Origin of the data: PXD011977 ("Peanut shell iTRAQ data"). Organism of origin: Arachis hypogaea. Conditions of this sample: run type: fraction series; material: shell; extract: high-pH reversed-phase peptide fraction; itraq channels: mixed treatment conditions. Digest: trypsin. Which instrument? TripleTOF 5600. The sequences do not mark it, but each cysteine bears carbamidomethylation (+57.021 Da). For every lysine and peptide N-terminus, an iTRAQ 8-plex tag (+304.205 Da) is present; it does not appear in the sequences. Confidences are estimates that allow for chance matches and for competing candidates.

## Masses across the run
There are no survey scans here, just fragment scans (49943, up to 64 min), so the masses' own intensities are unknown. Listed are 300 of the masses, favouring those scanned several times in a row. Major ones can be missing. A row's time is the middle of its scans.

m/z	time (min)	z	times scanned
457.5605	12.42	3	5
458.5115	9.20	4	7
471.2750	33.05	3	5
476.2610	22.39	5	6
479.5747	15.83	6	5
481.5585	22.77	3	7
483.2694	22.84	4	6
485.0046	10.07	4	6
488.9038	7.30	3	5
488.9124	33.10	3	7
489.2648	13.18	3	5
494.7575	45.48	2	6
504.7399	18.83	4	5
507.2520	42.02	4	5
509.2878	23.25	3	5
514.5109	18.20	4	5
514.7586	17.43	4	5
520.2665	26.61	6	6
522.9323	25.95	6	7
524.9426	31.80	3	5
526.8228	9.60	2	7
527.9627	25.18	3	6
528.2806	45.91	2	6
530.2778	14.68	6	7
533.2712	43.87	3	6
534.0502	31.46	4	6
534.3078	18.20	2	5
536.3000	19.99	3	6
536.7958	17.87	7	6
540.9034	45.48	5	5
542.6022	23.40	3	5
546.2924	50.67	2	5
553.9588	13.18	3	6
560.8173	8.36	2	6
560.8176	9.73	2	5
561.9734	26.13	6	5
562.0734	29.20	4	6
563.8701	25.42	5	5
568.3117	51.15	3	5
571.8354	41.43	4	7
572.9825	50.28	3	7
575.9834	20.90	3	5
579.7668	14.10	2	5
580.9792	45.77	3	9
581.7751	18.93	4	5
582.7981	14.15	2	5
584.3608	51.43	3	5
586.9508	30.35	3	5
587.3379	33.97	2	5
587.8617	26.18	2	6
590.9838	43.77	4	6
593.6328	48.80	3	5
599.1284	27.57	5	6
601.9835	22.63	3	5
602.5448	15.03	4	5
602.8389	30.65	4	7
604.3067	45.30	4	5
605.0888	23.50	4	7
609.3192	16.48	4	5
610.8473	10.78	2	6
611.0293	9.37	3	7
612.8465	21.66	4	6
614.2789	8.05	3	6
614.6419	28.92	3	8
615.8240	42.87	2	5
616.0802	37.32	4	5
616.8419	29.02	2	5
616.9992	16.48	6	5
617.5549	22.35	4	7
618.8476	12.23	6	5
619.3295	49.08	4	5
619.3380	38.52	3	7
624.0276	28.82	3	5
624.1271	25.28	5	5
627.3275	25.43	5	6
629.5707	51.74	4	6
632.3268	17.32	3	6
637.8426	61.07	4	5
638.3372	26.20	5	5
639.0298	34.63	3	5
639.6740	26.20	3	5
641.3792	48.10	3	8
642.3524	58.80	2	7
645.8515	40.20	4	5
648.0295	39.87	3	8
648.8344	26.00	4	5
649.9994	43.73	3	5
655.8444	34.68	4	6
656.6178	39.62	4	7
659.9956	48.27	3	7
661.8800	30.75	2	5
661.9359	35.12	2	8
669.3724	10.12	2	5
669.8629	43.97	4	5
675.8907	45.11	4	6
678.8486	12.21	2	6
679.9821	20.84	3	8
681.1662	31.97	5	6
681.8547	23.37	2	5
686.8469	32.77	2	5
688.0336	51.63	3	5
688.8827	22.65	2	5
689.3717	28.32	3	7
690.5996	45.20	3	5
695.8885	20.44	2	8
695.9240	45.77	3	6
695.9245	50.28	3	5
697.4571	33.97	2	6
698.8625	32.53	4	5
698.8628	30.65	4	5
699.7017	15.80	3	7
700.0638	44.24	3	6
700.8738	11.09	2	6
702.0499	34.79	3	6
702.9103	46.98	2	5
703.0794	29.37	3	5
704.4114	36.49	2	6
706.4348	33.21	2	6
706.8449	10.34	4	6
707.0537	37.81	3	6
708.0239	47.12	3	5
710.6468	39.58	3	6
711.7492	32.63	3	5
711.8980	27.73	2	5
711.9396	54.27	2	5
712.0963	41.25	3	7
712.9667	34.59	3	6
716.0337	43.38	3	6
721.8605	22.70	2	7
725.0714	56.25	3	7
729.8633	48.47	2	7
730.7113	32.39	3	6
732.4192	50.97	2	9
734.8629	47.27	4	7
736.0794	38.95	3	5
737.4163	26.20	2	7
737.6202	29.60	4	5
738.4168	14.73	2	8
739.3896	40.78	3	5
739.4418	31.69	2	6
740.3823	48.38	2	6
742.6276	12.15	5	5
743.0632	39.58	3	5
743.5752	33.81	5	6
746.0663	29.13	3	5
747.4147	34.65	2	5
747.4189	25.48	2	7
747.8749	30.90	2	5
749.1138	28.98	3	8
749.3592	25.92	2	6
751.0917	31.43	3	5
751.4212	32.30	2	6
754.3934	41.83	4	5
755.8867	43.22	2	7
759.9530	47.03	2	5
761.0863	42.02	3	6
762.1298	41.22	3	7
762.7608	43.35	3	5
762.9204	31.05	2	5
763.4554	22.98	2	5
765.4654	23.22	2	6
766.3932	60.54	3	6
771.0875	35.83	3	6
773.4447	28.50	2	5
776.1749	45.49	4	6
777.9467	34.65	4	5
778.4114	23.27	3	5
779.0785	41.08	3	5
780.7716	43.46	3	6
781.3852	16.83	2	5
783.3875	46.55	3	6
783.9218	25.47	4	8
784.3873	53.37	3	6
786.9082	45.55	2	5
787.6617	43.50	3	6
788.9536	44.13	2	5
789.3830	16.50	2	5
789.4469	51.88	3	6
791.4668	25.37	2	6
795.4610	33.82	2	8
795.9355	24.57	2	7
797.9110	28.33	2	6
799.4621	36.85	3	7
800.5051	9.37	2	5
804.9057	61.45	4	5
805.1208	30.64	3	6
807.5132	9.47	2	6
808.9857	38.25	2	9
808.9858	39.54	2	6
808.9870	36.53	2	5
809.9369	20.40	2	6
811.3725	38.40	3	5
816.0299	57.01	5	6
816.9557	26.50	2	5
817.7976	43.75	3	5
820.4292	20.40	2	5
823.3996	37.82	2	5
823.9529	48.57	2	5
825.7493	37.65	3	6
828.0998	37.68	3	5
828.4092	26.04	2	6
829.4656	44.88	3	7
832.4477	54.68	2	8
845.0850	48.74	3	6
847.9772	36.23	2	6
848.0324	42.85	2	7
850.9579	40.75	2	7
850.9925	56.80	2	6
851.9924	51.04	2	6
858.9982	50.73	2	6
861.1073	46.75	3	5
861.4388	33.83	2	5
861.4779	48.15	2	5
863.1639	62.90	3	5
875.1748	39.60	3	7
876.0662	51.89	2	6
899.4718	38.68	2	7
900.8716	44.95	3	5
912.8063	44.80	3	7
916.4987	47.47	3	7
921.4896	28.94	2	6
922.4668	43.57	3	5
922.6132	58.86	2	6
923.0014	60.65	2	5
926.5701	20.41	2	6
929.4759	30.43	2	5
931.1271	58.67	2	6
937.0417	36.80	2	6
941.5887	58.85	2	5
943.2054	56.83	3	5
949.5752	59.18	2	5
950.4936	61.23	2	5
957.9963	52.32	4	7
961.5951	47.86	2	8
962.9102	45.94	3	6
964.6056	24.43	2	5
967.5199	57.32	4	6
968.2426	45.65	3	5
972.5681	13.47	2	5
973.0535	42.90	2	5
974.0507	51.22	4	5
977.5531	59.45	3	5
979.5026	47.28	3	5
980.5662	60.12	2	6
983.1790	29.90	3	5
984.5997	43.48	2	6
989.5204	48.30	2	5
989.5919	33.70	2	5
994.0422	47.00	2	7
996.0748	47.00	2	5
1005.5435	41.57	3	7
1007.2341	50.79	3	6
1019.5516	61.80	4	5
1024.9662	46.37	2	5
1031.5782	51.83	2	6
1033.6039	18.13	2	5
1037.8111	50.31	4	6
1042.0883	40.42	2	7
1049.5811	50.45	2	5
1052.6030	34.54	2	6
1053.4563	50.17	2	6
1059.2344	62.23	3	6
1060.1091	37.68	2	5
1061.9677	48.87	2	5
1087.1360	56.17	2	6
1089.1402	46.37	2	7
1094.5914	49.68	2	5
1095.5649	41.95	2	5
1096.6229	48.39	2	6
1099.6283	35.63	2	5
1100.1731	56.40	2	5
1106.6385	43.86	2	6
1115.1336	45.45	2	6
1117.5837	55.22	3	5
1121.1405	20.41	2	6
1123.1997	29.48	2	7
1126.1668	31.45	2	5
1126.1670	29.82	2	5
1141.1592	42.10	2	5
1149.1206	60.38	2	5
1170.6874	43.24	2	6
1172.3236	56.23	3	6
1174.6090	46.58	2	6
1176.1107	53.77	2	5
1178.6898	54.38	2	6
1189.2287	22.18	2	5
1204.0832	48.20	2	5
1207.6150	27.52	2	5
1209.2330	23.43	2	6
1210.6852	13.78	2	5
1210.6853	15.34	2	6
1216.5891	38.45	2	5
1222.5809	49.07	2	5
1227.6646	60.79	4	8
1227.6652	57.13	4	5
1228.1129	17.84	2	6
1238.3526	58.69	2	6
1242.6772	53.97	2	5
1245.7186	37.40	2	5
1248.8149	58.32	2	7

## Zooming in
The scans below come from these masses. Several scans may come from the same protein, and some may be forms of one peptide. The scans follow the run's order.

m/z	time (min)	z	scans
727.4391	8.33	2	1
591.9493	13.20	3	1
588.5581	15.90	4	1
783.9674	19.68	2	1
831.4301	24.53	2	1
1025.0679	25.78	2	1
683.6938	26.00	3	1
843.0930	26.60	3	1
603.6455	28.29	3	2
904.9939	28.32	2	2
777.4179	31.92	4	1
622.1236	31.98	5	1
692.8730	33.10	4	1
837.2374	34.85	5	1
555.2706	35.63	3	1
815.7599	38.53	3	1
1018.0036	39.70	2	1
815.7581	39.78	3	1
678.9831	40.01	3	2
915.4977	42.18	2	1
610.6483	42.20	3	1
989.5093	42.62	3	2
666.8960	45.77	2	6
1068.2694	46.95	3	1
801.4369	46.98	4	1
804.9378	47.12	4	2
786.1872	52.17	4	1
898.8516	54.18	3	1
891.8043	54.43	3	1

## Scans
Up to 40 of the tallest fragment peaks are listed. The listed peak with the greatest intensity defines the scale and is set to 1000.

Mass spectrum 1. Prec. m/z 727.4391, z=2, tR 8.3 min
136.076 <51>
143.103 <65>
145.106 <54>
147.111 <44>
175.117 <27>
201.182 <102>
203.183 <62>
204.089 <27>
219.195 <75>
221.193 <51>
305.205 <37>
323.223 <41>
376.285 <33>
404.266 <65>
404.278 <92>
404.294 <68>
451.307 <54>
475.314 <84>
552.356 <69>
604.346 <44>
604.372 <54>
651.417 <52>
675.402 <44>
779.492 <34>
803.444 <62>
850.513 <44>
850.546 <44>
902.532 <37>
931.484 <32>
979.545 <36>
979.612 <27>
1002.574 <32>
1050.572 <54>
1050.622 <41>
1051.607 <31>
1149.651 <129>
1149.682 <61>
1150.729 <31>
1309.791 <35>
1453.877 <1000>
Interpreted peaks:
m/z 376.29: a1
m/z 404.28: b1
m/z 475.31: b2
m/z 552.36: y2
m/z 604.37: b3
m/z 675.40: b4
m/z 779.49: y4
m/z 803.44: b5
m/z 850.55: y5
m/z 902.53: b6
m/z 1050.62: y7
Rank 1: VAEAQVTK (prob. 0.70)
Protein: Dirigent protein (Q45W75), if the peptide is right

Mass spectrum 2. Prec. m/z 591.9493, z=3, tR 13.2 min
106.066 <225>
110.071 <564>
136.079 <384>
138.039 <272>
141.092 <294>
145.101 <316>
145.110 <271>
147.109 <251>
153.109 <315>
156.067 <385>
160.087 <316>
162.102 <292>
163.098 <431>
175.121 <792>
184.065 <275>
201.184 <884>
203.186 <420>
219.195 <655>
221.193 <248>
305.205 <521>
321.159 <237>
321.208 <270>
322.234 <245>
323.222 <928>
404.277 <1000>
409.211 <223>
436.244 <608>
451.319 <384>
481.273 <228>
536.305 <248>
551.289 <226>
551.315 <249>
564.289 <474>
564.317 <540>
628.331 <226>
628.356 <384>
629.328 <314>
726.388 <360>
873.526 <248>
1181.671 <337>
Interpreted peaks:
m/z 175.12: y1
m/z 321.16: y2-NH3
m/z 409.21: y3
m/z 551.29: y5
m/z 564.32: b2
Rank 1: MQISESDQAAAYR (prob. 0.90)
Protein: PB1 domain-containing protein (Ahy_B10g100800, A0A444WXQ5)

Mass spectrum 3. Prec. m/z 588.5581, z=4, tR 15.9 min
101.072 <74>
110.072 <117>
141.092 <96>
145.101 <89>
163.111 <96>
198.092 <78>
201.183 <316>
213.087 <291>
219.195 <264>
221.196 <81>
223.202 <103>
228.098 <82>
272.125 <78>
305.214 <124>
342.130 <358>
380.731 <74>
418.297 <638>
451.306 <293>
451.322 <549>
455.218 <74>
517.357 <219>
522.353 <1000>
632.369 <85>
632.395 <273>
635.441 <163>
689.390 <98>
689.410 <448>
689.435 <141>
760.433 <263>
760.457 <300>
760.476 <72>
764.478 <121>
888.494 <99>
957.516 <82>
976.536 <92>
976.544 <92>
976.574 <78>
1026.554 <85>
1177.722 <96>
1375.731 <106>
Interpreted peaks:
m/z 101.07: Imm-Q
m/z 213.09: int(PD)
m/z 272.13: int(VDG)
m/z 305.21: tag ion
m/z 342.13: int(PDE)
m/z 418.30: b1
m/z 451.32: y1
m/z 455.22: int(PDEI)
m/z 517.36: b2
m/z 522.35: y2
m/z 632.40: b3
m/z 635.44: y3
m/z 689.41: b4
m/z 760.46: b5
m/z 764.48: y4
m/z 888.49: b6
m/z 957.52: b7-H2O
m/z 976.57: y6
m/z 1375.73: b12
Rank 1: IVDGAQSSAAGNPDEIAK (prob. 0.99)
Protein: Phosphofructokinase domain-containing protein (Ahy_B01g056073, A0A445AXV1)

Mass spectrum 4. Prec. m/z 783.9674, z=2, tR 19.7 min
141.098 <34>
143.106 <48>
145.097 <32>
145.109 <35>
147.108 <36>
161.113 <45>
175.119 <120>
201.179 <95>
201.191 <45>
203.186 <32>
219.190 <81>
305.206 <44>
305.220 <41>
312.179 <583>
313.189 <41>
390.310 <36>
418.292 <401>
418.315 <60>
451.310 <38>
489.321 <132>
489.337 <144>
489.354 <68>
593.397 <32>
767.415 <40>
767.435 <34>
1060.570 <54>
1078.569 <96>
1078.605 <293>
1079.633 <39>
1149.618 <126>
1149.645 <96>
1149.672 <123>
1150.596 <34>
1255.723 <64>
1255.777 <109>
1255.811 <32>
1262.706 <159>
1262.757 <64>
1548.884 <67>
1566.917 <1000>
Interpreted peaks:
m/z 175.12: y1
m/z 312.18: y2
m/z 418.29: b1
m/z 489.34: b2
m/z 767.42: y7
m/z 1078.61: y10
m/z 1149.65: y11
m/z 1255.78: b10
Rank 1: LAPTIGIAVDHR (prob. 0.90)
Protein: 60S ribosomal protein L13 (Ahy_A10g049496, A0A445B795)

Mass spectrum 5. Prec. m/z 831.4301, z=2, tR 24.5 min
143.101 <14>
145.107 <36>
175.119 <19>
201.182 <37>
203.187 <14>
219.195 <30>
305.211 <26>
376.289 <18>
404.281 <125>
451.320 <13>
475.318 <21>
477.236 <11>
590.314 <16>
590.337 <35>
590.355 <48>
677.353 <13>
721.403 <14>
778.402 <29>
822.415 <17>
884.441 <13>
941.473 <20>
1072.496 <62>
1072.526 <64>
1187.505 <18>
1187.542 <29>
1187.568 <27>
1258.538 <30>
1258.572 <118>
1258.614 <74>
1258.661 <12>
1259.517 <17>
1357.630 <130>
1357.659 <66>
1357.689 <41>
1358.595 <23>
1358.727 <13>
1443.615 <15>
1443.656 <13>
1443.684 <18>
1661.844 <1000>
Interpreted peaks:
m/z 175.12: y1
m/z 305.21: tag ion
m/z 376.29: a1
m/z 404.28: b1
m/z 475.32: b2
m/z 477.24: y4
m/z 590.34: b3
m/z 677.35: y6
m/z 778.40: y7
m/z 822.42: parent-H2O 2+
m/z 884.44: b5
m/z 941.47: y8
m/z 1072.50: y9
m/z 1072.53: b7
m/z 1187.54: y10
m/z 1258.57: y11
m/z 1661.84: parent
Rank 1: VADMYTSLQSSR (prob. 0.99)
Protein: Isovaleryl-CoA dehydrogenase, mitochondrial (Ahy_B03g068491, A0A445A9V4)

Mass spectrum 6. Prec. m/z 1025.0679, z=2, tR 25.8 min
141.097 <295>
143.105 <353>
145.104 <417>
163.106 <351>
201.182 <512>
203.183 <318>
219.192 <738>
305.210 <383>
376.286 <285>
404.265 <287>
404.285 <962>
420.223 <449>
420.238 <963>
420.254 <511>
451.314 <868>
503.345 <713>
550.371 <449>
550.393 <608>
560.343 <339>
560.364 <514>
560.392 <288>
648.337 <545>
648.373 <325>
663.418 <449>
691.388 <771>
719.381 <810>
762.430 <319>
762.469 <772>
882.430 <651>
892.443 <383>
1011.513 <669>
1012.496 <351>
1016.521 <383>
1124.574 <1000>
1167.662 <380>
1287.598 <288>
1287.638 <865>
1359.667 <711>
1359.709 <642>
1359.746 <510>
Interpreted peaks:
m/z 305.21: tag ion
m/z 420.24: b1
m/z 451.31: y1
m/z 550.39: y2
m/z 691.39: a4
m/z 719.38: b4
m/z 762.47: y4
m/z 1011.51: b6
m/z 1016.52: parent-NH3 2+
m/z 1124.57: b7
m/z 1167.66: y7
m/z 1287.64: b8
Rank 1: DVEAYELYPDVK (prob. 0.99)
Protein: NmrA-like domain-containing protein (Ahy_Scaffold1g106741, A0A444WRT8)

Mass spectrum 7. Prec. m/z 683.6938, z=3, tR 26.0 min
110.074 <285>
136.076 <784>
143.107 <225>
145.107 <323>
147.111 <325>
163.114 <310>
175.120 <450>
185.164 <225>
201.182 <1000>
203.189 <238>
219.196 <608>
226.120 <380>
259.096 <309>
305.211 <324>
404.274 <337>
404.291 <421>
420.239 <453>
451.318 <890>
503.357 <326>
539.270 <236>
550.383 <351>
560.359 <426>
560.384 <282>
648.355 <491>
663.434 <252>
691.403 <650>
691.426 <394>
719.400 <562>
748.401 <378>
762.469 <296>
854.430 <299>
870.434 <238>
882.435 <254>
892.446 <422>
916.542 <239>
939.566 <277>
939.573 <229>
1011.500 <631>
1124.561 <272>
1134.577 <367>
The same neutral mass as scan 6, in a different charge state and at about the same time. The peaks in common include that scan's b1, b6, b7, y1, y2 and y4.
Interpreted peaks:
m/z 136.08: Imm-Y
m/z 305.21: tag ion
m/z 420.24: b1
m/z 451.32: y1
m/z 550.38: y2
m/z 648.36: b3
m/z 719.40: b4
m/z 762.47: y4
m/z 882.44: b5
m/z 1011.50: b6
m/z 1124.56: b7
Rank 1: DVEAYELYPDVK (prob. 0.99)
Protein: NmrA-like domain-containing protein (Ahy_Scaffold1g106741, A0A444WRT8)

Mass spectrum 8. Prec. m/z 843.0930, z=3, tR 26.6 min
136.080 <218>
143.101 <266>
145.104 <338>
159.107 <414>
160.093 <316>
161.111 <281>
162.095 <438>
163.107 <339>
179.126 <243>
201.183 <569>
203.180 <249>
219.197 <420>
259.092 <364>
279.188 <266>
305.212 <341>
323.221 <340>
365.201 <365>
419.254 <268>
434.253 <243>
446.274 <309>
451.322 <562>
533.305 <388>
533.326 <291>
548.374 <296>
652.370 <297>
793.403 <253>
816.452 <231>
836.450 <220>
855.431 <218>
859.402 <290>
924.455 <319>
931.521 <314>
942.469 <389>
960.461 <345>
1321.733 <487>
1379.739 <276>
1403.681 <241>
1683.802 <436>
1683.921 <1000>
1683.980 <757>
Interpreted peaks:
m/z 305.21: tag ion
m/z 419.25: b1
m/z 446.27: y4
m/z 793.40: y16 2+
m/z 855.43: b4
m/z 924.46: b5-H2O
m/z 942.47: b5
m/z 960.46: y10
m/z 1403.68: b10-NH3
Rank 1: NCYISPGPVQFTGPGSDAISR (prob. 0.90)
Protein: Phosphofructokinase domain-containing protein (Ahy_B01g056073, A0A445AXV1)

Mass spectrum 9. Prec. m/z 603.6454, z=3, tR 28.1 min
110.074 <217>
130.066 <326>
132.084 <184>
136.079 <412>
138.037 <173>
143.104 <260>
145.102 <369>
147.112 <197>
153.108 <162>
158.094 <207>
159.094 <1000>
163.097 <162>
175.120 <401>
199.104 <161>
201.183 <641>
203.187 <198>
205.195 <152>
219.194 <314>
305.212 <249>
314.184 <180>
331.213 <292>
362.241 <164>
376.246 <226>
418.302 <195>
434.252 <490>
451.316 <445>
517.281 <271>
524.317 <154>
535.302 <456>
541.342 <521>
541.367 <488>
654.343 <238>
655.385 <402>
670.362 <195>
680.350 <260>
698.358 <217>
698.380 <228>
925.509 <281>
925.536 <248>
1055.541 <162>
Interpreted peaks:
m/z 158.09: y1-NH3
m/z 159.09: Imm-W
m/z 175.12: y1
m/z 305.21: tag ion
m/z 314.18: y3-NH3
m/z 331.21: y3
m/z 434.25: b1
m/z 517.28: b2-H2O
m/z 524.32: y5-NH3
m/z 535.30: b2
m/z 541.34: y5
m/z 655.39: y6
m/z 670.36: a3
m/z 680.35: b3-H2O
m/z 698.36: b3
m/z 925.51: y9
Rank 1: ETYWGNVNPIGVR (prob. 0.99)
Protein: UDP-glucuronate decarboxylase (Ahy_A02g005030, A0A445E5X8)

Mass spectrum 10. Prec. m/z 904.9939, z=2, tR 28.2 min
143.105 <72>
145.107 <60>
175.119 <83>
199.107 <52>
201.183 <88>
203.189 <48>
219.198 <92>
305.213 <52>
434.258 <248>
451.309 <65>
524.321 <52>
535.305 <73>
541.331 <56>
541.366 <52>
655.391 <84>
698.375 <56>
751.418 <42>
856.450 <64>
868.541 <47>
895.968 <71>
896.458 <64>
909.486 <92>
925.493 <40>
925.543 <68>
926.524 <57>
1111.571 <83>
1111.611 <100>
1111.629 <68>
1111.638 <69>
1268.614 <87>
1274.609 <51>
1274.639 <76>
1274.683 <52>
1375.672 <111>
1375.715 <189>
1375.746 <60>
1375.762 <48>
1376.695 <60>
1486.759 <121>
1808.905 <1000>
Same neutral mass as scan 9, in a different charge state and at about the same time. Shared peaks include scan 9's b1, b2, b3, y1 and y6.
Interpreted peaks:
m/z 175.12: y1
m/z 305.21: tag ion
m/z 434.26: b1
m/z 524.32: y5-NH3
m/z 535.31: b2
m/z 655.39: y6
m/z 698.38: b3
m/z 895.97: parent-H2O 2+
m/z 896.46: parent-NH3 2+
m/z 1111.61: y10
m/z 1268.61: b8
m/z 1274.68: y11
m/z 1375.72: y12
Rank 1: ETYWGNVNPIGVR (prob. 0.99)
Protein: UDP-glucuronate decarboxylase (Ahy_A02g005030, A0A445E5X8)

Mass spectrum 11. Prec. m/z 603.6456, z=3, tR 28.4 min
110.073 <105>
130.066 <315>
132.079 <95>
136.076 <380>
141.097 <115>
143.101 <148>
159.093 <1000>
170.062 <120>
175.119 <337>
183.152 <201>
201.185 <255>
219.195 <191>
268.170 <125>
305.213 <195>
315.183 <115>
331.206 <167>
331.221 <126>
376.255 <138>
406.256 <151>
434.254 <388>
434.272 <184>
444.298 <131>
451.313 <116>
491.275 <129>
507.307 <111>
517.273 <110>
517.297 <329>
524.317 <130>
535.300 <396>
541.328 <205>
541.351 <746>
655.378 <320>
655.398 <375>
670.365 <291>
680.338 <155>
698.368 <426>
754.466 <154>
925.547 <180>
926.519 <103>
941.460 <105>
The same precursor as scan 9 and at about the same time. Shared peaks include that scan's b1, b2, b3, y1, y3, y5 and y6.
Interpreted peaks:
m/z 136.08: Imm-Y
m/z 159.09: Imm-W
m/z 175.12: y1
m/z 305.21: tag ion
m/z 331.21: y3
m/z 406.26: a1
m/z 434.25: b1
m/z 444.30: y4
m/z 507.31: a2
m/z 517.30: b2-H2O
m/z 524.32: y5-NH3
m/z 535.30: b2
m/z 541.35: y5
m/z 655.40: y6
m/z 670.37: a3
m/z 698.37: b3
m/z 754.47: y7
m/z 941.46: b5
Rank 1: ETYWGNVNPIGVR (prob. 0.99)
Protein: UDP-glucuronate decarboxylase (Ahy_A02g005030, A0A445E5X8)

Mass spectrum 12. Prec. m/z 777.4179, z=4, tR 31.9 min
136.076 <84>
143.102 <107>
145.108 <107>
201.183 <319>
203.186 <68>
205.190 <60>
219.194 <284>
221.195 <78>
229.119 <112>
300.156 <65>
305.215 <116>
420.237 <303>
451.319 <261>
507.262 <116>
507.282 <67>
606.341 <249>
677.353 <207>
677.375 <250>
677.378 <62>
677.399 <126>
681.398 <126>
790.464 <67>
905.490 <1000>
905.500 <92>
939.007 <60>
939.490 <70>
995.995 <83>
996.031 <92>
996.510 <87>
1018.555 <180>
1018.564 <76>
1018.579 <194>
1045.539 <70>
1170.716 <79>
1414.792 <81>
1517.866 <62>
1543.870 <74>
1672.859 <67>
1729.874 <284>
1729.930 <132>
Interpreted peaks:
m/z 451.32: y1
m/z 681.40: y3
m/z 939.01: y11 2+
m/z 996.00: y12 2+
m/z 1045.54: y13 2+
m/z 1170.72: y5
m/z 1414.79: y7
m/z 1543.87: y8
m/z 1672.86: y9
m/z 1729.93: y10
Rank 1: NSVALDIVNFGEEDEGKTEK (prob. 0.99)
Protein: 26S proteasome non-ATPase regulatory subunit 4 homolog (Ahy_A01g003961, A0A445EUE2)

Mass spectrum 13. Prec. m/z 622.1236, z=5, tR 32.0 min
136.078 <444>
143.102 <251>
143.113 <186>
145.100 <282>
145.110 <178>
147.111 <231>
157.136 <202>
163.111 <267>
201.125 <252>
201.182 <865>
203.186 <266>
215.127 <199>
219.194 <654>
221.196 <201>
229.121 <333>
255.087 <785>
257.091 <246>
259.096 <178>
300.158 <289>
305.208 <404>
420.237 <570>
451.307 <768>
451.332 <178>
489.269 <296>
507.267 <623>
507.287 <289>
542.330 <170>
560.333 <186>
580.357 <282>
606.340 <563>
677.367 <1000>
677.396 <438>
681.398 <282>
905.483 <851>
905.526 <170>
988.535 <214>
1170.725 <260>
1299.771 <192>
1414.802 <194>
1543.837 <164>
Same neutral mass as scan 12, in a different charge state and at about the same time. The peaks in common include that scan's y3, y5, y7 and y8.
Interpreted peaks:
m/z 489.27: b2-NH3
m/z 580.36: y2
m/z 681.40: y3
m/z 1170.73: y5
m/z 1299.77: y6
m/z 1414.80: y7
m/z 1543.84: y8
Rank 1: NSVALDIVNFGEEDEGKTEK (prob. 0.90)
Protein: 26S proteasome non-ATPase regulatory subunit 4 homolog (Ahy_A01g003961, A0A445EUE2)

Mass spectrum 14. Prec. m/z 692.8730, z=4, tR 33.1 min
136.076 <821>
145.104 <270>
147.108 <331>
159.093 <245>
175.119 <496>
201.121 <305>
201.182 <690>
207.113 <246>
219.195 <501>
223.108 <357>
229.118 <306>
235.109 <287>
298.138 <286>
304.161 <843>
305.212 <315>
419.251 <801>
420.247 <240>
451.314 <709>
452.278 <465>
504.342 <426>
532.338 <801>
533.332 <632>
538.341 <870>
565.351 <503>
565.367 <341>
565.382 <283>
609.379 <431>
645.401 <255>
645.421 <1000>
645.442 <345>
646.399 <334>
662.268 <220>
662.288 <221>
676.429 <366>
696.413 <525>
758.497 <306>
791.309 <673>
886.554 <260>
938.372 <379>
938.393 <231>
Interpreted peaks:
m/z 136.08: Imm-Y
m/z 305.21: tag ion
m/z 451.31: y1
m/z 452.28: b1
m/z 565.37: b2
m/z 676.43: y3
Rank 1: FLLTSTSEVYGDPLQHPQK (prob. 0.60)
Protein: UDP-glucuronate decarboxylase (Ahy_A02g005030, A0A445E5X8), if the peptide is right

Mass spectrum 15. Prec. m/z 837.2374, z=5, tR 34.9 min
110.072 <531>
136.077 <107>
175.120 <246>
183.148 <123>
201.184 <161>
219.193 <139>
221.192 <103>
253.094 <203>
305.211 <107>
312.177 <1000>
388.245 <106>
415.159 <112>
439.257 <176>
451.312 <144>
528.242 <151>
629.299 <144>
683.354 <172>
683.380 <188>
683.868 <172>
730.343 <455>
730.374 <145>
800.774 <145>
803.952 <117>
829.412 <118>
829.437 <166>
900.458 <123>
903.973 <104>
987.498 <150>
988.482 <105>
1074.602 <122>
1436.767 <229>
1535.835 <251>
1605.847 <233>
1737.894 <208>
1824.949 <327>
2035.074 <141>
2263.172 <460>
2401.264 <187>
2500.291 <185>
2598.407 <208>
Interpreted peaks:
m/z 110.07: Imm-H
m/z 136.08: Imm-Y
m/z 175.12: y1
m/z 305.21: tag ion
m/z 312.18: y2
m/z 439.26: int(PLLD)
m/z 528.24: y4
m/z 629.30: y5
m/z 730.34: y6
m/z 829.41: y7
m/z 900.46: y8
m/z 903.97: b14-NH3 2+
m/z 987.50: y9
Rank 1: TYVTERPVNAVAMSPLLDHVVIGGGQDASAVTTTDHR (prob. 0.60)
Protein: Eukaryotic translation initiation factor 3 subunit I (Ahy_B03g061977, A0A444ZSN4), if the peptide is right

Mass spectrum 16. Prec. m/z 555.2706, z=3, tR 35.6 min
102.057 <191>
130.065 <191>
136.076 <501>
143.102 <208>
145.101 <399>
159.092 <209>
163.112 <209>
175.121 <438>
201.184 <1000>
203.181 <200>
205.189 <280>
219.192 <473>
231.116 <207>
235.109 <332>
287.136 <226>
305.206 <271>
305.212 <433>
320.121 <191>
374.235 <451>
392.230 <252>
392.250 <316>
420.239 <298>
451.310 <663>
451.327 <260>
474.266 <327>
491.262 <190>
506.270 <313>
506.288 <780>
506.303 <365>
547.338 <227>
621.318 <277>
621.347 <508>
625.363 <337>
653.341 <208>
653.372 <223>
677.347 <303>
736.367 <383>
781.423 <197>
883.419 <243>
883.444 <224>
Interpreted peaks:
m/z 102.06: Imm-E
m/z 175.12: y1
m/z 287.14: y2-NH3
m/z 305.21: tag ion
m/z 392.25: b1
m/z 474.27: y4
m/z 506.29: b2
m/z 621.35: y5
m/z 625.36: a3
m/z 653.37: b3
m/z 736.37: y6
m/z 781.42: b4
m/z 883.42: y7
Rank 1: SNFQFDFGLER (prob. 0.99)
Protein: UBA domain-containing protein (Ahy_A07g033967, A0A445CAK1)

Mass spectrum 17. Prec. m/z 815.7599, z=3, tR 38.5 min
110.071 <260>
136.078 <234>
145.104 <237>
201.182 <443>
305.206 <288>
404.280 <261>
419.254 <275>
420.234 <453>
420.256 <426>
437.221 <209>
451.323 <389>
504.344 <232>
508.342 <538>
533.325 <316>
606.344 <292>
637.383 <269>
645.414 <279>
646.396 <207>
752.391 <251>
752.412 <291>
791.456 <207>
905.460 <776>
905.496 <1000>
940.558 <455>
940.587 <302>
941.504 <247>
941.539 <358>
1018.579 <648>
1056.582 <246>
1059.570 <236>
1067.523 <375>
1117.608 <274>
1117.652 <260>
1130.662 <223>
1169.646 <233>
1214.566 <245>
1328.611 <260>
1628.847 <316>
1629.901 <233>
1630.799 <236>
Interpreted peaks:
m/z 420.23: b1
m/z 451.32: y1
m/z 508.34: y2
m/z 606.34: b3
m/z 637.38: y3
m/z 752.41: y4
m/z 905.50: b6
m/z 1018.58: b7
m/z 1067.52: y7
m/z 1117.65: b8
m/z 1214.57: y8
m/z 1328.61: y9
Rank 1: N(deam)SVALDIVNFGEEDEGK (prob. 0.95)
Protein: 26S proteasome non-ATPase regulatory subunit 4 homolog (Ahy_A01g003961, A0A445EUE2)

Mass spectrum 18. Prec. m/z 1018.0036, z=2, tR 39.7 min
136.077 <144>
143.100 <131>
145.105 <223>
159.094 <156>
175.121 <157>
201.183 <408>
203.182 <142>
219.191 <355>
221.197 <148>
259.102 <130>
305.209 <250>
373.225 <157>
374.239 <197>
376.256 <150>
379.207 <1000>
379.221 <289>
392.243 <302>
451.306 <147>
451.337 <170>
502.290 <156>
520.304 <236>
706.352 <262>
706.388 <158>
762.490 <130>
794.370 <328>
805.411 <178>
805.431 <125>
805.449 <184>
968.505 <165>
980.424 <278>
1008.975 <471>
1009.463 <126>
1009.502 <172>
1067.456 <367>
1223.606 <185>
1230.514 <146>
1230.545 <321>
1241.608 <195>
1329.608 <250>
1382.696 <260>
Interpreted peaks:
m/z 136.08: Imm-Y
m/z 159.09: Imm-W
m/z 175.12: y1
m/z 379.21: y3
m/z 392.24: b1
m/z 502.29: b2-H2O
m/z 520.30: b2
m/z 794.37: y7
m/z 805.43: b5
m/z 968.51: b6
m/z 980.42: y8
m/z 1008.98: parent-H2O 2+
m/z 1009.46: parent-NH3 2+
m/z 1067.46: y9
m/z 1223.61: b8-H2O
m/z 1230.55: y10
m/z 1241.61: b8
m/z 1329.61: y11
Rank 1: SQGEVYSWGWGDFGR (prob. 0.99)
Protein: RCC1-like domain-containing protein (Ahy_A08g040969, A0A445C178)

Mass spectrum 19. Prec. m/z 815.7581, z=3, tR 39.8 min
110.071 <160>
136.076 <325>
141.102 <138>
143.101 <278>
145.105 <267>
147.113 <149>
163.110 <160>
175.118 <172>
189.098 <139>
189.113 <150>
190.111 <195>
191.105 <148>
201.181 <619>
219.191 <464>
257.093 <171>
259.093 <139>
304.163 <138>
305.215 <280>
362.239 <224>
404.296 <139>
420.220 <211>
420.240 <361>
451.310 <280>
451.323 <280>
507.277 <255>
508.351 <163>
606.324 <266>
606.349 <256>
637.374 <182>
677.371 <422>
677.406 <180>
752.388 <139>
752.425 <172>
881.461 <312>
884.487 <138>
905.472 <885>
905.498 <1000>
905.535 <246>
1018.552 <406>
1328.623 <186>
The same precursor as scan 17. The peaks in common include that scan's b1, b3, b6, y1, y2, y3, y4 and y9.
Interpreted peaks:
m/z 305.22: tag ion
m/z 420.24: b1
m/z 451.32: y1
m/z 507.28: b2
m/z 508.35: y2
m/z 606.35: b3
m/z 637.37: y3
m/z 677.37: b4
m/z 752.43: y4
m/z 881.46: y5
m/z 905.50: b6
m/z 1018.55: b7
m/z 1328.62: y9
Rank 1: N(deam)SVALDIVNFGEEDEGK (prob. 0.99)
Protein: 26S proteasome non-ATPase regulatory subunit 4 homolog (Ahy_A01g003961, A0A445EUE2)

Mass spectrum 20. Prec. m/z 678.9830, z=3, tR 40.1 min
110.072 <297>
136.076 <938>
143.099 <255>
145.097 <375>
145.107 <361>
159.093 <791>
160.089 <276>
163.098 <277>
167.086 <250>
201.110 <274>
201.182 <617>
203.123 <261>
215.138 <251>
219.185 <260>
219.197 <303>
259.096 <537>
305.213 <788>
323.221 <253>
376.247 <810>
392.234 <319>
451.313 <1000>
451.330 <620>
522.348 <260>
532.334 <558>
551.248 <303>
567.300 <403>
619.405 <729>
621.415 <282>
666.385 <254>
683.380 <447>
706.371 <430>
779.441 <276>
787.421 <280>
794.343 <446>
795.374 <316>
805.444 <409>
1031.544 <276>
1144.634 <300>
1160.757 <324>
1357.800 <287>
Interpreted peaks:
m/z 136.08: Imm-Y
m/z 159.09: Imm-W
m/z 305.21: tag ion
m/z 551.25: y5
m/z 706.37: b4
m/z 787.42: b5-H2O
m/z 794.34: y7
m/z 805.44: b5
Rank 1: SQGEVYSWGWGDFGR (prob. 0.90)
Protein: RCC1-like domain-containing protein (Ahy_A08g040969, A0A445C178)

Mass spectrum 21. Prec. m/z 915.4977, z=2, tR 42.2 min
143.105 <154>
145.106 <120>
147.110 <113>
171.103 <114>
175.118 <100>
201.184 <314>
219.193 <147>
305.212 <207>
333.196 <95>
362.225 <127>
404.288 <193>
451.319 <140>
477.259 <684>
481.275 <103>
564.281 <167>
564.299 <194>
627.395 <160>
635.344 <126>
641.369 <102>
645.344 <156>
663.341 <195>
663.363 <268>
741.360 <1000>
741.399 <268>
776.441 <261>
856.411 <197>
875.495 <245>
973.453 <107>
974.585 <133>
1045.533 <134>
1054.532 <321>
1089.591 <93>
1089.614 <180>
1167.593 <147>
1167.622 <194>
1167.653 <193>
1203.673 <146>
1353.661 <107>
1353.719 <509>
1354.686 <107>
Interpreted peaks:
m/z 175.12: y1
m/z 305.21: tag ion
m/z 477.26: b2
m/z 564.30: b3
m/z 645.34: b4-H2O
m/z 663.36: b4
m/z 741.36: y6
m/z 776.44: b5
m/z 856.41: y7
m/z 974.59: b7
m/z 1054.53: y9
m/z 1089.61: b8
m/z 1167.62: y10
m/z 1203.67: b9
m/z 1353.72: y12
Rank 1: GDSVIVVDNFFTGR (prob. 0.99)
Protein: UDP-glucuronate decarboxylase (Ahy_A02g005030, A0A445E5X8)

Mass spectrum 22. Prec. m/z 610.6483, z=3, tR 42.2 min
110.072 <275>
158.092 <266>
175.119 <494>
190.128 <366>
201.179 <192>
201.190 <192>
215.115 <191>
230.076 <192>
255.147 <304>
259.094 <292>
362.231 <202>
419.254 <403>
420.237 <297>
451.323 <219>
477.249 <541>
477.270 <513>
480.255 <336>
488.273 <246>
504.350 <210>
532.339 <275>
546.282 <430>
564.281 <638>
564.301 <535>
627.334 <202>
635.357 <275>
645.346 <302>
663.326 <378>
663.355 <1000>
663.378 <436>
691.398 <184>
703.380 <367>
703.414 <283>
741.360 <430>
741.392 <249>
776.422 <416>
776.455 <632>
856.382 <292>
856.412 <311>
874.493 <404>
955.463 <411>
Same neutral mass as scan 21, at another charge and at about the same time. Recurring here: scan 21's b2, b3, b4, b5, y1 and y6.
Interpreted peaks:
m/z 158.09: y1-NH3
m/z 175.12: y1
m/z 215.12: y2-NH3
m/z 230.08: int(DN)
m/z 362.23: b1
m/z 477.27: b2
m/z 480.26: y4
m/z 546.28: b3-H2O
m/z 564.30: b3
m/z 627.33: y5
m/z 645.35: b4-H2O
m/z 663.36: b4
m/z 741.36: y6
m/z 776.46: b5
m/z 856.38: y7
m/z 955.46: y8
Rank 1: GDSVIVVDNFFTGR (prob. 0.99)
Protein: UDP-glucuronate decarboxylase (Ahy_A02g005030, A0A445E5X8)

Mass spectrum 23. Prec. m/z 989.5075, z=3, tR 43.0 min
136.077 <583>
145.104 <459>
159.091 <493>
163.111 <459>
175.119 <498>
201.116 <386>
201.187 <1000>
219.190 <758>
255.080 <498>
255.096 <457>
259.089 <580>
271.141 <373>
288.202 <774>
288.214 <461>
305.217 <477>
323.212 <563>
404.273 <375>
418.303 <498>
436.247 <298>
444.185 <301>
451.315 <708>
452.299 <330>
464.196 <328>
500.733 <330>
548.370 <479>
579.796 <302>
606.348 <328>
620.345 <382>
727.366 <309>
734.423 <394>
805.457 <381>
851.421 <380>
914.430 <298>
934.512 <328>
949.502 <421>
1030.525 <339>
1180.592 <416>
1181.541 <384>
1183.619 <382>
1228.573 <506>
Interpreted peaks:
m/z 136.08: Imm-Y
m/z 159.09: Imm-W
m/z 175.12: y1
m/z 271.14: int(AAGA)
m/z 436.25: b1
m/z 579.80: b9 2+
m/z 606.35: b3
m/z 734.42: b5
m/z 805.46: b6
m/z 934.51: b7
Rank 1: MVAAGAEHSVAITEDGELYGWGWGR (prob. 0.90)
Protein: RCC1-like domain-containing protein (Ahy_A08g040969, A0A445C178)

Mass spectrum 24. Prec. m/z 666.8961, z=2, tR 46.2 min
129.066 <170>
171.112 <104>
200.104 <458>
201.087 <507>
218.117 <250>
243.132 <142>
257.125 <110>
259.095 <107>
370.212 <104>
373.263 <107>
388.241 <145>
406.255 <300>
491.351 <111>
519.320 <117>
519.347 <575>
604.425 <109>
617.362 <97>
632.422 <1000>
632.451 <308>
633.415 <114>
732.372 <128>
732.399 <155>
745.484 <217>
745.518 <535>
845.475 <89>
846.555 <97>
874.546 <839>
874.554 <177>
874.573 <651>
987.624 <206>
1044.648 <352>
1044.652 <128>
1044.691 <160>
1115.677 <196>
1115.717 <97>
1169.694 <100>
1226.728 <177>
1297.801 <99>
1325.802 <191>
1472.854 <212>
Interpreted peaks:
m/z 129.07: int(GA)
m/z 171.11: int(LG)
m/z 200.10: y2-H2O
m/z 201.09: y2-NH3
m/z 218.12: y2
m/z 243.13: int(LE)
m/z 257.13: int(GAQ)
m/z 406.26: b1
m/z 491.35: a2
m/z 519.35: b2
m/z 604.43: a3
m/z 632.42: b3
m/z 745.52: b4
m/z 846.56: a5
m/z 874.55: b5
m/z 987.62: b6
m/z 1044.65: b7
m/z 1115.72: b8
m/z 1226.73: b9-NH3
Rank 1: TLLLELGAQA (prob. 0.99)
Protein: Phosphofructokinase domain-containing protein (Ahy_B01g056073, A0A445AXV1)

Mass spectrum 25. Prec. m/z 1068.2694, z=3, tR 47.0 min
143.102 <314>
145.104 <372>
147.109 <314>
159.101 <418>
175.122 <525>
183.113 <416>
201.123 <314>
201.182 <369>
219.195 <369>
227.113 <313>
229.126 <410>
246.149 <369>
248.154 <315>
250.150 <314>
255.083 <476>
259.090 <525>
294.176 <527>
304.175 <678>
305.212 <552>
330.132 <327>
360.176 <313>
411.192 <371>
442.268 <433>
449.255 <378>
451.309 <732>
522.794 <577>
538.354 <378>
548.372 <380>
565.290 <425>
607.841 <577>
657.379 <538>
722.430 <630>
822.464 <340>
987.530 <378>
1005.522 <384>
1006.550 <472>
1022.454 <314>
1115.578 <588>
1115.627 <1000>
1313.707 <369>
Interpreted peaks:
m/z 305.21: tag ion
m/z 442.27: b1
m/z 522.79: b7 2+
m/z 538.35: y2
m/z 607.84: b9 2+
m/z 657.38: b10 2+
m/z 722.43: y4
m/z 822.46: b5-H2O
m/z 987.53: y7-H2O
m/z 1115.63: b8
Rank 1: HSPTLFGAVVMIDDPLTVGPEPSSK (prob. 0.90)
Protein: a variant or close relative of Dirigent protein (Q45W75)

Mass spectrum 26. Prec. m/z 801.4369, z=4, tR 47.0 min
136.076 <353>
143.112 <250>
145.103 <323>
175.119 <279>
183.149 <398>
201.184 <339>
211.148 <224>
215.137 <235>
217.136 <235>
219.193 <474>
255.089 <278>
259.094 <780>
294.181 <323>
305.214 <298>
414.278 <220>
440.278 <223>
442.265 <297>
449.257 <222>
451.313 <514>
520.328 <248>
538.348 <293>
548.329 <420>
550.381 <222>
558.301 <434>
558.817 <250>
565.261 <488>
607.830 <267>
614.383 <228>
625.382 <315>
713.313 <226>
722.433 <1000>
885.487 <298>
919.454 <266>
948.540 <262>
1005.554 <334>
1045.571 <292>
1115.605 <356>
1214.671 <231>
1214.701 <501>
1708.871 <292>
Same neutral mass as scan 25, at another charge and at about the same time. Recurring here: scan 25's b1, b8, b9 2+, y2 and y4.
Interpreted peaks:
m/z 414.28: a1
m/z 442.27: b1
m/z 451.31: y1
m/z 520.33: y2-H2O
m/z 538.35: y2
m/z 558.30: b8 2+
m/z 607.83: b9 2+
m/z 625.38: y3
m/z 722.43: y4
m/z 948.54: y6
m/z 1005.55: y7
m/z 1115.61: b8
m/z 1214.67: b9
Rank 1: HSPTLFGAVVMIDDPLTVGPEPSSK (prob. 0.90)
Protein: a variant or close relative of Dirigent protein (Q45W75)

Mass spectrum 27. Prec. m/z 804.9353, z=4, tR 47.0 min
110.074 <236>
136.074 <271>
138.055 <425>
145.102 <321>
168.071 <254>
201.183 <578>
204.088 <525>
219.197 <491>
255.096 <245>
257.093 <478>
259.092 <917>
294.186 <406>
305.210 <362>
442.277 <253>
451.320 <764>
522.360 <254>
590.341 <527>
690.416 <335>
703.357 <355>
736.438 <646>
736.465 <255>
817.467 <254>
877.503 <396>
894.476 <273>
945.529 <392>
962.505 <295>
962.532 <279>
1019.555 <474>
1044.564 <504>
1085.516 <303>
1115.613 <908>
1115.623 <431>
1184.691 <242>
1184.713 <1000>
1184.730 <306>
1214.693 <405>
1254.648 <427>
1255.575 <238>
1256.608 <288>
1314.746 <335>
Interpreted peaks:
m/z 110.07: Imm-H
m/z 305.21: tag ion
m/z 442.28: b1
m/z 451.32: y1
m/z 736.44: y4
m/z 894.48: b14 2+
m/z 945.53: y6-NH3
m/z 962.53: y6
m/z 1019.56: y7
m/z 1044.56: b7
m/z 1115.61: b8
m/z 1214.69: b9
m/z 1314.75: y10-H2O
Rank 1: HSPTLFGAVVMIDDPLTVGPEPTSK (prob. 0.90)
Protein: Dirigent protein (Q45W75)

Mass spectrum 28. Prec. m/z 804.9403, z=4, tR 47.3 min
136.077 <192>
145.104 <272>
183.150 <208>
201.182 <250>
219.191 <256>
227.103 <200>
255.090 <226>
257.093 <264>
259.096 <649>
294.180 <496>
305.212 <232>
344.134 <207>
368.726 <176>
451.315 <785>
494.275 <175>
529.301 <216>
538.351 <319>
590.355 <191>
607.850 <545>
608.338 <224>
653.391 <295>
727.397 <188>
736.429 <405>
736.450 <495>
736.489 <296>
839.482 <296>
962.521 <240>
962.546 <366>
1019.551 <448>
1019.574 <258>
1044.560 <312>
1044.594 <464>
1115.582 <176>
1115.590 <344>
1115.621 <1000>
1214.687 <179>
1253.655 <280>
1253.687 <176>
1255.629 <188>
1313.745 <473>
The same precursor as scan 27 and at about the same time. Shared peaks include scan 27's b8, b9, y1, y4, y6 and y7.
Interpreted peaks:
m/z 227.10: int(PE)
m/z 305.21: tag ion
m/z 368.73: y4 2+
m/z 451.32: y1
m/z 494.28: b6 2+
m/z 529.30: b2
m/z 538.35: y2
m/z 607.85: b9 2+
m/z 608.34: b3-H2O
m/z 727.40: b4
m/z 736.45: y4
m/z 962.55: y6
m/z 1019.57: y7
m/z 1044.59: b7
m/z 1115.59: y19 2+
m/z 1115.62: b8
m/z 1214.69: b9
m/z 1313.75: b10
Rank 1: HSPTLFGAVVMIDDPLTVGPEPTSK (prob. 0.99)
Protein: Dirigent protein (Q45W75)

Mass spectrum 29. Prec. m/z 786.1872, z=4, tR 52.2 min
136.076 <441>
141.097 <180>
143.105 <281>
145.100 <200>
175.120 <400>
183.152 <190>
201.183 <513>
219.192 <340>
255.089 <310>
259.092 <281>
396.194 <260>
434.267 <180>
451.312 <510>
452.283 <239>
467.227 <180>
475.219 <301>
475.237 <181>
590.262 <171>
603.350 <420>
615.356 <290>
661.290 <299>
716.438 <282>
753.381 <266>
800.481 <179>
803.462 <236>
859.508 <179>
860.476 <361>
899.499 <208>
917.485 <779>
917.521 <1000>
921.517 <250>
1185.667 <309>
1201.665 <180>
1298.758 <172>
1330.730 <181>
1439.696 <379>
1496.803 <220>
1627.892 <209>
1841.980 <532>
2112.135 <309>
Interpreted peaks:
m/z 175.12: y1
m/z 603.35: y5
m/z 716.44: y6
m/z 753.38: b4
m/z 803.46: y7
m/z 860.48: y8
m/z 899.50: y9-H2O
m/z 917.52: y9
m/z 921.52: b11 2+
m/z 1185.67: b5
m/z 1201.67: y13
m/z 1298.76: b6
m/z 1496.80: b8-H2O
m/z 1627.89: b9
m/z 1841.98: b11
m/z 2112.14: b15
Rank 1: EGFN(deam)KIESLVDVGGGLGGSLSEIVR (prob. 0.95)
Protein: O-methyltransferase domain-containing protein (Ahy_B08g093550, A0A444Y6D7)

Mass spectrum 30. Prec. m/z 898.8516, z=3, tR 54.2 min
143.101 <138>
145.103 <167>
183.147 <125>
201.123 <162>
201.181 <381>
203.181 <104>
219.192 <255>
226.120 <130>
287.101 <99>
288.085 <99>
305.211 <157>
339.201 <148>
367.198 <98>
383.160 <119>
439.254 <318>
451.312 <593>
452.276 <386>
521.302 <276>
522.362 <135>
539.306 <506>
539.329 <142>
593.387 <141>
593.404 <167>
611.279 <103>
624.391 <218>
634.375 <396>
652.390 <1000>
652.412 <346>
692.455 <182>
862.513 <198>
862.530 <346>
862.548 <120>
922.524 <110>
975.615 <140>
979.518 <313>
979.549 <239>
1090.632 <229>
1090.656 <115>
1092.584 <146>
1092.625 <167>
Interpreted peaks:
m/z 201.12: int(SI)
m/z 305.21: tag ion
m/z 439.25: int(PIID)
m/z 451.31: y1
m/z 452.28: b1
m/z 521.30: b2-H2O
m/z 522.36: y2
m/z 539.31: b2
m/z 593.39: y3
m/z 624.39: a3
m/z 634.38: b3-H2O
m/z 652.39: b3
m/z 692.46: y4
m/z 862.53: b5
m/z 922.52: y6
m/z 975.62: b6
m/z 979.55: y7
m/z 1090.66: b7
m/z 1092.63: y8
Rank 1: FSIPIIDLNN(deam)GIIGDDVAAK (prob. 0.45); or FSIPIIDLNNGIIGDDVAAK with an M+1 precursor (prob. 0.35); or FSIPIIDLN(deam)NGIIGDDVAAK (prob. 0.10)
Protein: Fe2OG dioxygenase domain-containing protein (Ahy_B08g091930, A0A444Y2V4)

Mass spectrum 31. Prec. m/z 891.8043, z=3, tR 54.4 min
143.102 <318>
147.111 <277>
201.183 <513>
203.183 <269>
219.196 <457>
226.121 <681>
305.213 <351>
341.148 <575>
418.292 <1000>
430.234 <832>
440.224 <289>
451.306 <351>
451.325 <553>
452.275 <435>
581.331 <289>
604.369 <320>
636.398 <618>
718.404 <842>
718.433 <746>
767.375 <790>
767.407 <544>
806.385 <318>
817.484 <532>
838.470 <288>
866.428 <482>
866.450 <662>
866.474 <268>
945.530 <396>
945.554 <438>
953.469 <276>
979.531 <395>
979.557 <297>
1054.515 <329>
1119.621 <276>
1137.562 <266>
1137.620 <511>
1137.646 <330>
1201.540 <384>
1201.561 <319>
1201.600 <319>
Interpreted peaks:
m/z 305.21: tag ion
m/z 418.29: b1
m/z 430.23: y4
m/z 604.37: b2
m/z 718.43: b3
m/z 806.39: y7
m/z 817.48: b4
m/z 945.55: b5
m/z 1054.52: y9
m/z 1201.56: y10
Rank 1: LWNVQTGQQLFTFNFDSPAR (prob. 0.90)
Protein: Eukaryotic translation initiation factor 3 subunit I (Ahy_B03g061977, A0A444ZSN4)

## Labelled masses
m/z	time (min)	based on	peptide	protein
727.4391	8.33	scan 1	VAEAQVTK (uncertain)	Dirigent protein (Q45W75), if the peptide is right
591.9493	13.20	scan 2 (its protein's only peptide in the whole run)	MQISESDQAAAYR	PB1 domain-containing protein (A0A444WXQ5) (rests on one peptide)
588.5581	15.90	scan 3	IVDGAQSSAAGNPDEIAK	Phosphofructokinase domain-containing protein (A0A445AXV1)
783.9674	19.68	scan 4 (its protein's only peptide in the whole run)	LAPTIGIAVDHR	60S ribosomal protein L13 (A0A445B795) (rests on one peptide)
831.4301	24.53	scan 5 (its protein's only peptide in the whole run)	VADMYTSLQSSR	Isovaleryl-CoA dehydrogenase, mitochondrial (A0A445A9V4) (rests on one peptide)
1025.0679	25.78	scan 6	DVEAYELYPDVK	NmrA-like domain-containing protein (A0A444WRT8)
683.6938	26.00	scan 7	DVEAYELYPDVK	NmrA-like domain-containing protein (A0A444WRT8)
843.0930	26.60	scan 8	NCYISPGPVQFTGPGSDAISR	Phosphofructokinase domain-containing protein (A0A445AXV1)
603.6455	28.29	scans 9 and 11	ETYWGNVNPIGVR	UDP-glucuronate decarboxylase (A0A445E5X8)
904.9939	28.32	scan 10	ETYWGNVNPIGVR	UDP-glucuronate decarboxylase (A0A445E5X8)
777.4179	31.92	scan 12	NSVALDIVNFGEEDEGKTEK	26S proteasome non-ATPase regulatory subunit 4 homolog (A0A445EUE2)
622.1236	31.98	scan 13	NSVALDIVNFGEEDEGKTEK	26S proteasome non-ATPase regulatory subunit 4 homolog (A0A445EUE2)
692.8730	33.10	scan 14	FLLTSTSEVYGDPLQHPQK (uncertain)	UDP-glucuronate decarboxylase (A0A445E5X8), if the peptide is right
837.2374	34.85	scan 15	TYVTERPVNAVAMSPLLDHVVIGGGQDASAVTTTDHR (uncertain)	Eukaryotic translation initiation factor 3 subunit I (A0A444ZSN4), if the peptide is right
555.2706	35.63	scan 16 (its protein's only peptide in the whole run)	SNFQFDFGLER	UBA domain-containing protein (A0A445CAK1) (rests on one peptide)
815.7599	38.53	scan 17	N(deam)SVALDIVNFGEEDEGK	26S proteasome non-ATPase regulatory subunit 4 homolog (A0A445EUE2)
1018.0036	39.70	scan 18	SQGEVYSWGWGDFGR	RCC1-like domain-containing protein (A0A445C178)
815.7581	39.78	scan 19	N(deam)SVALDIVNFGEEDEGK	26S proteasome non-ATPase regulatory subunit 4 homolog (A0A445EUE2)
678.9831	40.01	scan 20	SQGEVYSWGWGDFGR	RCC1-like domain-containing protein (A0A445C178)
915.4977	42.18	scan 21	GDSVIVVDNFFTGR	UDP-glucuronate decarboxylase (A0A445E5X8)
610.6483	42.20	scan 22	GDSVIVVDNFFTGR	UDP-glucuronate decarboxylase (A0A445E5X8)
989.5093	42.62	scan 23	MVAAGAEHSVAITEDGELYGWGWGR	RCC1-like domain-containing protein (A0A445C178)
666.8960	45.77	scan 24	TLLLELGAQA	Phosphofructokinase domain-containing protein (A0A445AXV1)
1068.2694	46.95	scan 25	HSPTLFGAVVMIDDPLTVGPEPSSK	a variant or close relative of Dirigent protein (Q45W75)
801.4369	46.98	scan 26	HSPTLFGAVVMIDDPLTVGPEPSSK	a variant or close relative of Dirigent protein (Q45W75)
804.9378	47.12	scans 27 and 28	HSPTLFGAVVMIDDPLTVGPEPTSK	Dirigent protein (Q45W75)
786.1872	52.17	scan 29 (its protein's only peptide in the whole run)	EGFN(deam)KIESLVDVGGGLGGSLSEIVR	O-methyltransferase domain-containing protein (A0A444Y6D7) (rests on one peptide)
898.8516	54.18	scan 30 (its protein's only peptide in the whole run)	FSIPIIDLNN(deam)GIIGDDVAAK (uncertain)	Fe2OG dioxygenase domain-containing protein (A0A444Y2V4) (rests on one peptide)
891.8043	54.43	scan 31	LWNVQTGQQLFTFNFDSPAR	Eukaryotic translation initiation factor 3 subunit I (A0A444ZSN4)

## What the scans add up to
- Scans 3, 8 and 24: 3 peptides of Phosphofructokinase domain-containing protein (Ahy_B01g056073, A0A445AXV1). These scans cover residues 53-70 and 447-477 of its 477 residues.
- Scans 9, 10, 11, 21 and 22: 2 peptides of UDP-glucuronate decarboxylase (Ahy_A02g005030, A0A445E5X8). These scans cover residues 139-152 and 238-250 of its 428 residues. Scan 14 may belong here too.
- Scans 12, 13, 17 and 19: 2 peptides of 26S proteasome non-ATPase regulatory subunit 4 homolog (Ahy_A01g003961, A0A445EUE2). These scans cover residues 135-154 of its 406 residues.
- Scans 18, 20 and 23: 2 peptides of RCC1-like domain-containing protein (Ahy_A08g040969, A0A445C178). These scans cover residues 86-100 and 177-201 of its 445 residues.
- Scans 25, 26, 27 and 28: 2 peptides of Dirigent protein (Q45W75) or of its close relatives. Scan 1 may belong here too.